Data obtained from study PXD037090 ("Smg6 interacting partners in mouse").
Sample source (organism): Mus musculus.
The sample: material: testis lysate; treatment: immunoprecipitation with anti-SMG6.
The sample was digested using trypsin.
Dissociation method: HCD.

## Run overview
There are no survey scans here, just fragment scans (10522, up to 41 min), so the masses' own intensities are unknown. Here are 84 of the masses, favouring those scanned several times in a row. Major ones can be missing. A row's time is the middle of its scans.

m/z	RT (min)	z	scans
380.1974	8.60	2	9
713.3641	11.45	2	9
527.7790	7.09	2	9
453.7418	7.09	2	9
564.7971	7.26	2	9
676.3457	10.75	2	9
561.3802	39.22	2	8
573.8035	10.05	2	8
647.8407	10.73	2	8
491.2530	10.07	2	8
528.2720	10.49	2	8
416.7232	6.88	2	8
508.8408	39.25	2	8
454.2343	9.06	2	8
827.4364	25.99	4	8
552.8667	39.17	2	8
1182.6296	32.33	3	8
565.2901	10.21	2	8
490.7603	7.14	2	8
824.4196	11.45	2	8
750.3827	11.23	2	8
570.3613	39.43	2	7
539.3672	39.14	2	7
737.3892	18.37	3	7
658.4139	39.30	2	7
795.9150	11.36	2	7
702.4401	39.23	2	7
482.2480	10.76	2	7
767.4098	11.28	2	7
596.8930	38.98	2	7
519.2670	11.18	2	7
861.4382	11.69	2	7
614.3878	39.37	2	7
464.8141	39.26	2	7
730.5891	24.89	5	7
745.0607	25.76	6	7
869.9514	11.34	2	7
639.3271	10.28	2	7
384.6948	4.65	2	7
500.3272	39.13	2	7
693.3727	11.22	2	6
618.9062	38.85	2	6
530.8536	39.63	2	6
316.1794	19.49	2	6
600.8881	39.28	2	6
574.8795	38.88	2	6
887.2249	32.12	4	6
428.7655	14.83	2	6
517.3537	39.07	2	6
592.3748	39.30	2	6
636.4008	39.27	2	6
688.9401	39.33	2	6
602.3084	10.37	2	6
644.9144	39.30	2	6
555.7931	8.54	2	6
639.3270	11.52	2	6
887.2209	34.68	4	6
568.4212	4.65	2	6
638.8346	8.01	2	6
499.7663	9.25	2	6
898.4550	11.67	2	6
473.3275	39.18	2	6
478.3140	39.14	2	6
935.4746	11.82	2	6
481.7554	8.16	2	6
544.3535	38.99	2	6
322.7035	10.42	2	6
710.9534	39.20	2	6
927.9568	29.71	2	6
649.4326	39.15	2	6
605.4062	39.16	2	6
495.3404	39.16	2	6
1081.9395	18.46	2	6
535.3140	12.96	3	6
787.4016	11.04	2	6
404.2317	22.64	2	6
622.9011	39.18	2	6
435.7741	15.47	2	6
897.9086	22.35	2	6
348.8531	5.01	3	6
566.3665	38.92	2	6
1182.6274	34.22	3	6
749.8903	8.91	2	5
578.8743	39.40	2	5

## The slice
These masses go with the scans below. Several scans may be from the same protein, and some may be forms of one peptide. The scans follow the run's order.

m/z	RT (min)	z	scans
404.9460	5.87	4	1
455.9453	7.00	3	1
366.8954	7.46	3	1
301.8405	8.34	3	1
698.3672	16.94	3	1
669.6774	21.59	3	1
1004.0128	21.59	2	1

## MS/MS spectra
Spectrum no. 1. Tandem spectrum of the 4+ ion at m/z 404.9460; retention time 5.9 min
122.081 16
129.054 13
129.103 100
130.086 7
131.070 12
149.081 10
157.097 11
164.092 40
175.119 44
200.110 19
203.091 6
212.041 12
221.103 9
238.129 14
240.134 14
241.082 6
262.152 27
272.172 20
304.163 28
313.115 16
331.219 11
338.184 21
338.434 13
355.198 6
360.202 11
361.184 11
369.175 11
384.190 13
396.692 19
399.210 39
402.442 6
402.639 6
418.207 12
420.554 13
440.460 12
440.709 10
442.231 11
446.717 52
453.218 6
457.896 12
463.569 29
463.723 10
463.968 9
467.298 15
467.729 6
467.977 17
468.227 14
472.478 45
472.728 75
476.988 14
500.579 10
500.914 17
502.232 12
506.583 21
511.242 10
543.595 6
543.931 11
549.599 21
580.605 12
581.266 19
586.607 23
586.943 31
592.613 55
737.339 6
Call: SPKEPGEGGGTSSDRR (prob. 0.90)
Fragment assignments: b3++ 157.097; y1 175.119; y2 331.219; y6++ 361.184; y8++ 418.207; b4 442.231; y9++ 446.717; y10-H2O++ 502.232; y10++ 511.242

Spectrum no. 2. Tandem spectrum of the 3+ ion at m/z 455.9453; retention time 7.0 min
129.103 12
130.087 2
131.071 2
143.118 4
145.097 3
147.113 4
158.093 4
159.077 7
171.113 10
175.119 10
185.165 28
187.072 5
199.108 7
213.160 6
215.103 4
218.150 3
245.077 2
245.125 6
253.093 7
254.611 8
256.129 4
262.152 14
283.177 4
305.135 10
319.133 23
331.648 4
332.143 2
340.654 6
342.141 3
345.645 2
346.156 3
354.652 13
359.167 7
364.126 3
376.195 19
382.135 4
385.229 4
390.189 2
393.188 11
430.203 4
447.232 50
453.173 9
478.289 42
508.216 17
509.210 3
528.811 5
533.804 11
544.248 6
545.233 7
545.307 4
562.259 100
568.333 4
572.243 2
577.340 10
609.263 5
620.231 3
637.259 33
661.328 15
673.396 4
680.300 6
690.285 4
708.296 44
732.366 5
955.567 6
Call: VIPTPGKKGAAQAK (prob. 0.99)
Fragment assignments: y1-H2O 129.103; y1-NH3 130.087; y1 147.113; a2 185.165; b2 213.160; y2 218.150; y12+++ 385.229; y10++ 478.289; y11++ 528.811; y6 545.307; y12-H2O++ 568.333; y12++ 577.340; y7 673.396; y10 955.567

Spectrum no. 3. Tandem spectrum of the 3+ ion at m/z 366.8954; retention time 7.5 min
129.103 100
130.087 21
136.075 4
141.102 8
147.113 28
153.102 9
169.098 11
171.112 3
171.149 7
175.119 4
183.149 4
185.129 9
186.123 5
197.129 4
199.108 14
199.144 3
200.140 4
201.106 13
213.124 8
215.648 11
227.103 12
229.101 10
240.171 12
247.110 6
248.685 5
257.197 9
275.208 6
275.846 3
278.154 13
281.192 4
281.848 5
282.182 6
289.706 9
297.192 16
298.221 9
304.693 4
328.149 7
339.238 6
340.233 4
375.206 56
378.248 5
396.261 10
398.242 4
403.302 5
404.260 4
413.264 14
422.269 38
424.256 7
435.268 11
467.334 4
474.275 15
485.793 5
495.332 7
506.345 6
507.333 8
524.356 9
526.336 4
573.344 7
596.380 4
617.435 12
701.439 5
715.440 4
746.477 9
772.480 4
Call: KTPAKVVPMK (prob. 0.99)
Fragment assignments: y1-H2O 129.103; y1-NH3 130.087; y1 147.113; b2-NH3 213.124; y2 278.154; int. PAK 297.192; b6-NH3++ 304.693; y3 375.206; int. PAKV 396.261; b4 398.242; y8++ 435.268; y4 474.275; y9++ 485.793; int. PAKVV 495.332; b5 526.336; y5 573.344; y6 701.439; y7 772.480

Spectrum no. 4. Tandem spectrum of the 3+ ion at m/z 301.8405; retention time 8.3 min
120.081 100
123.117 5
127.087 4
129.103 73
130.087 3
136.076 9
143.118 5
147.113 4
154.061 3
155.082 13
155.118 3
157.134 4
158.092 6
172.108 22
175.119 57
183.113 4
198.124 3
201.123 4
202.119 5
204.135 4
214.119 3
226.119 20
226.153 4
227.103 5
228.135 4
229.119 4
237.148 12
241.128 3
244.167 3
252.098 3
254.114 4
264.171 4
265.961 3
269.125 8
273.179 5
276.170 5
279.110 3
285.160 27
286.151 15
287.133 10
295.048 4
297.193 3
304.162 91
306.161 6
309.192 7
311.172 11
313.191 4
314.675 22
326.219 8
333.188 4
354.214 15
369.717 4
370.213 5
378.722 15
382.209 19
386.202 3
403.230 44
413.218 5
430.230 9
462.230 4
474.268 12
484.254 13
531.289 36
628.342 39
Call: FKPGAVER (prob. 0.99)
Fragment assignments: immonium F 120.081; int. PG-CO 127.087; int. PG 155.082; y1-NH3 158.092; y1 175.119; int. VE-CO 201.123; y3++ 202.119; int. PGA 226.119; int. KP 226.153; int. GAV 228.135; int. VE 229.119; b2 276.170; y2-H2O 286.151; y2-NH3 287.133; y2 304.162; y6-NH3++ 306.161; y6++ 314.675; int. KPGA 354.214; y7-H2O++ 369.717; y7-NH3++ 370.213; y7++ 378.722; y3-NH3 386.202; y3 403.230; b4-NH3 413.218; y4 474.268; b5-NH3 484.254; y5 531.289; y6 628.342

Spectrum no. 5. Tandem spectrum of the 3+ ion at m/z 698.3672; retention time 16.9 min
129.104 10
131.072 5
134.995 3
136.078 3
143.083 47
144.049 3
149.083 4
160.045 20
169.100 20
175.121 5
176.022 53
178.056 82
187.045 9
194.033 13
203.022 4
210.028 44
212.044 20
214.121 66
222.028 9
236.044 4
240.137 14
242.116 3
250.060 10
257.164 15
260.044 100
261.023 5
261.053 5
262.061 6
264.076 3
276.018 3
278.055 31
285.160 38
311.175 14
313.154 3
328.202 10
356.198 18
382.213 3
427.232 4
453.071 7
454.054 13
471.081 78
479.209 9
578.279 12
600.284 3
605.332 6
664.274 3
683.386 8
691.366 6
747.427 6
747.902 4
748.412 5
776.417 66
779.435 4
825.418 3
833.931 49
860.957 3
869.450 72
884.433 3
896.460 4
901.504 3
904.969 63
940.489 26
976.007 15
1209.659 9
Call: AAAAAADGERPGPGPLLVGC(+57.02)SR (prob. 0.90)
Fragment assignments: b2 143.083; y1 175.121; b3 214.121; a4 257.164; b4 285.160; a5 328.202; b5 356.198; b6 427.232; y4 479.209; y5 578.279; y12++ 605.332; y13++ 683.386; y6 691.366; y14++ 747.902; y15++ 776.417; y16-NH3++ 825.418; y16++ 833.931; y17++ 869.450; b10 884.433; y18-NH3++ 896.460; y8 901.504; y18++ 904.969; y19++ 940.489; y20++ 976.007; y12 1209.659

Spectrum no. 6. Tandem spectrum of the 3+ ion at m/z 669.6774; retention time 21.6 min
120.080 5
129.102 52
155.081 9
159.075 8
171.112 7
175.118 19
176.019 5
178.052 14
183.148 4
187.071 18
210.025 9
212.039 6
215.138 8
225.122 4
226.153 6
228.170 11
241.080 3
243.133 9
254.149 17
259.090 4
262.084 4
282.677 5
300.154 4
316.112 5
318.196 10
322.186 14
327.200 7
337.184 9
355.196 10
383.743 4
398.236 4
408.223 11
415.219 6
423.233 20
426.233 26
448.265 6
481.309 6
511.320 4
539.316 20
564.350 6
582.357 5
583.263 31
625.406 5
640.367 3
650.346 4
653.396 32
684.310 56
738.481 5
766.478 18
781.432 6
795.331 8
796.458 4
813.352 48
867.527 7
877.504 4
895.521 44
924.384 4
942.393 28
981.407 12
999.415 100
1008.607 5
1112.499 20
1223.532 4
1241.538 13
Call: KVPGVTAIELGEETC(+57.02)TFR (prob. 0.99)
Fragment assignments: immonium F 120.080; int. PG 155.081; int. GE-CO 159.075; int. LG 171.112; y1 175.118; int. GE 187.071; int. IE-CO 215.138; int. IE-H2O 225.122; b2 228.170; int. EE-H2O 241.080; int. IE 243.133; int. VPG 254.149; int. EE 259.090; int. TC(+57.02) 262.084; b6-H2O++ 282.677; int. ELG 300.154; int. GEE 316.112; b7-H2O++ 318.196; y2 322.186; b7++ 327.200; int. PGVT 355.196; b8++ 383.743; int. TAIE 415.219; y3 423.233; int. PGVTA 426.233; b9++ 448.265; b5 481.309; int. PGVTAI 539.316; b6-H2O 564.350; b6 582.357; y4 583.263; b7 653.396; y5 684.310; a8 738.481; b8 766.478; y6 813.352; a9 867.527; b9-H2O 877.504; b9 895.521; y7-H2O 924.384; y7 942.393; y8-H2O 981.407; y8 999.415; b10 1008.607; y9 1112.499; y10-H2O 1223.532; y10 1241.538

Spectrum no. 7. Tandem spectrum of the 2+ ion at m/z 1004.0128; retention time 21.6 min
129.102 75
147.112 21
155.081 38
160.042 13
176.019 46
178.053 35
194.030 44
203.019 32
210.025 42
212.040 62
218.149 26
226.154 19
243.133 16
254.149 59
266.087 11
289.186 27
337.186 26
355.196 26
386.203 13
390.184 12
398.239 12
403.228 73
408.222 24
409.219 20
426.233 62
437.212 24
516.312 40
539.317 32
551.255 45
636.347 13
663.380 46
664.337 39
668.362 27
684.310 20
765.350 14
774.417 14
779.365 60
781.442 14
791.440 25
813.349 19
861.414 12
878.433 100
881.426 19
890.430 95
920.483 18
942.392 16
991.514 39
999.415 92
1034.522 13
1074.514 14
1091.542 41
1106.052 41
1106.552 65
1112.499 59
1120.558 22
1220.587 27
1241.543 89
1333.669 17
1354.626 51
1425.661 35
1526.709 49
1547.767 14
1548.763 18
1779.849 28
The same neutral mass as scan 6, at another charge and at about the same time. The peaks in common include scan 6's y5, y6, y7, y8, y9 and y10.
Call: KVPGVTAIELGEETC(+57.02)TFR (prob. 0.99)
Fragment assignments: int. VPG 254.149; int. PGVT 355.196; int. PGVTA 426.233; int. PGVTAI 539.317; y5 684.310; y6 813.349; y16-H2O++ 881.426; y16++ 890.430; y7 942.392; y8 999.415; y9 1112.499; y10 1241.543; y11 1354.626; y12 1425.661; y13 1526.709; y16 1779.849

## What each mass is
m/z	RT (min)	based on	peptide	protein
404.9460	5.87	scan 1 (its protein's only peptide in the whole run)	SPKEPGEGGGTSSDRR	Rab11fip1 (rests on one peptide)
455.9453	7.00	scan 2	VIPTPGKKGAAQAK	Ncl
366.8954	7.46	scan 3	KTPAKVVPMK	Ncl
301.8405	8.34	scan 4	FKPGAVER	Rbm46
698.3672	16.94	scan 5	AAAAAADGERPGPGPLLVGC(+57.02)SR	Fxr2
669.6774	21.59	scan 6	KVPGVTAIELGEETC(+57.02)TFR	Fxr2
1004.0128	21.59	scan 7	KVPGVTAIELGEETC(+57.02)TFR	Fxr2

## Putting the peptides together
- Scans 2 and 3: 2 peptides of Nucleolin (Ncl, P09405). These scans cover residues 103-116 and 226-235 of its 707 residues.
- Scans 5, 6 and 7: 2 peptides of FMR1 autosomal homolog 2 (Fxr2, A0A991EKZ2). These scans cover residues 6-27 and 331-348 of its 749 residues.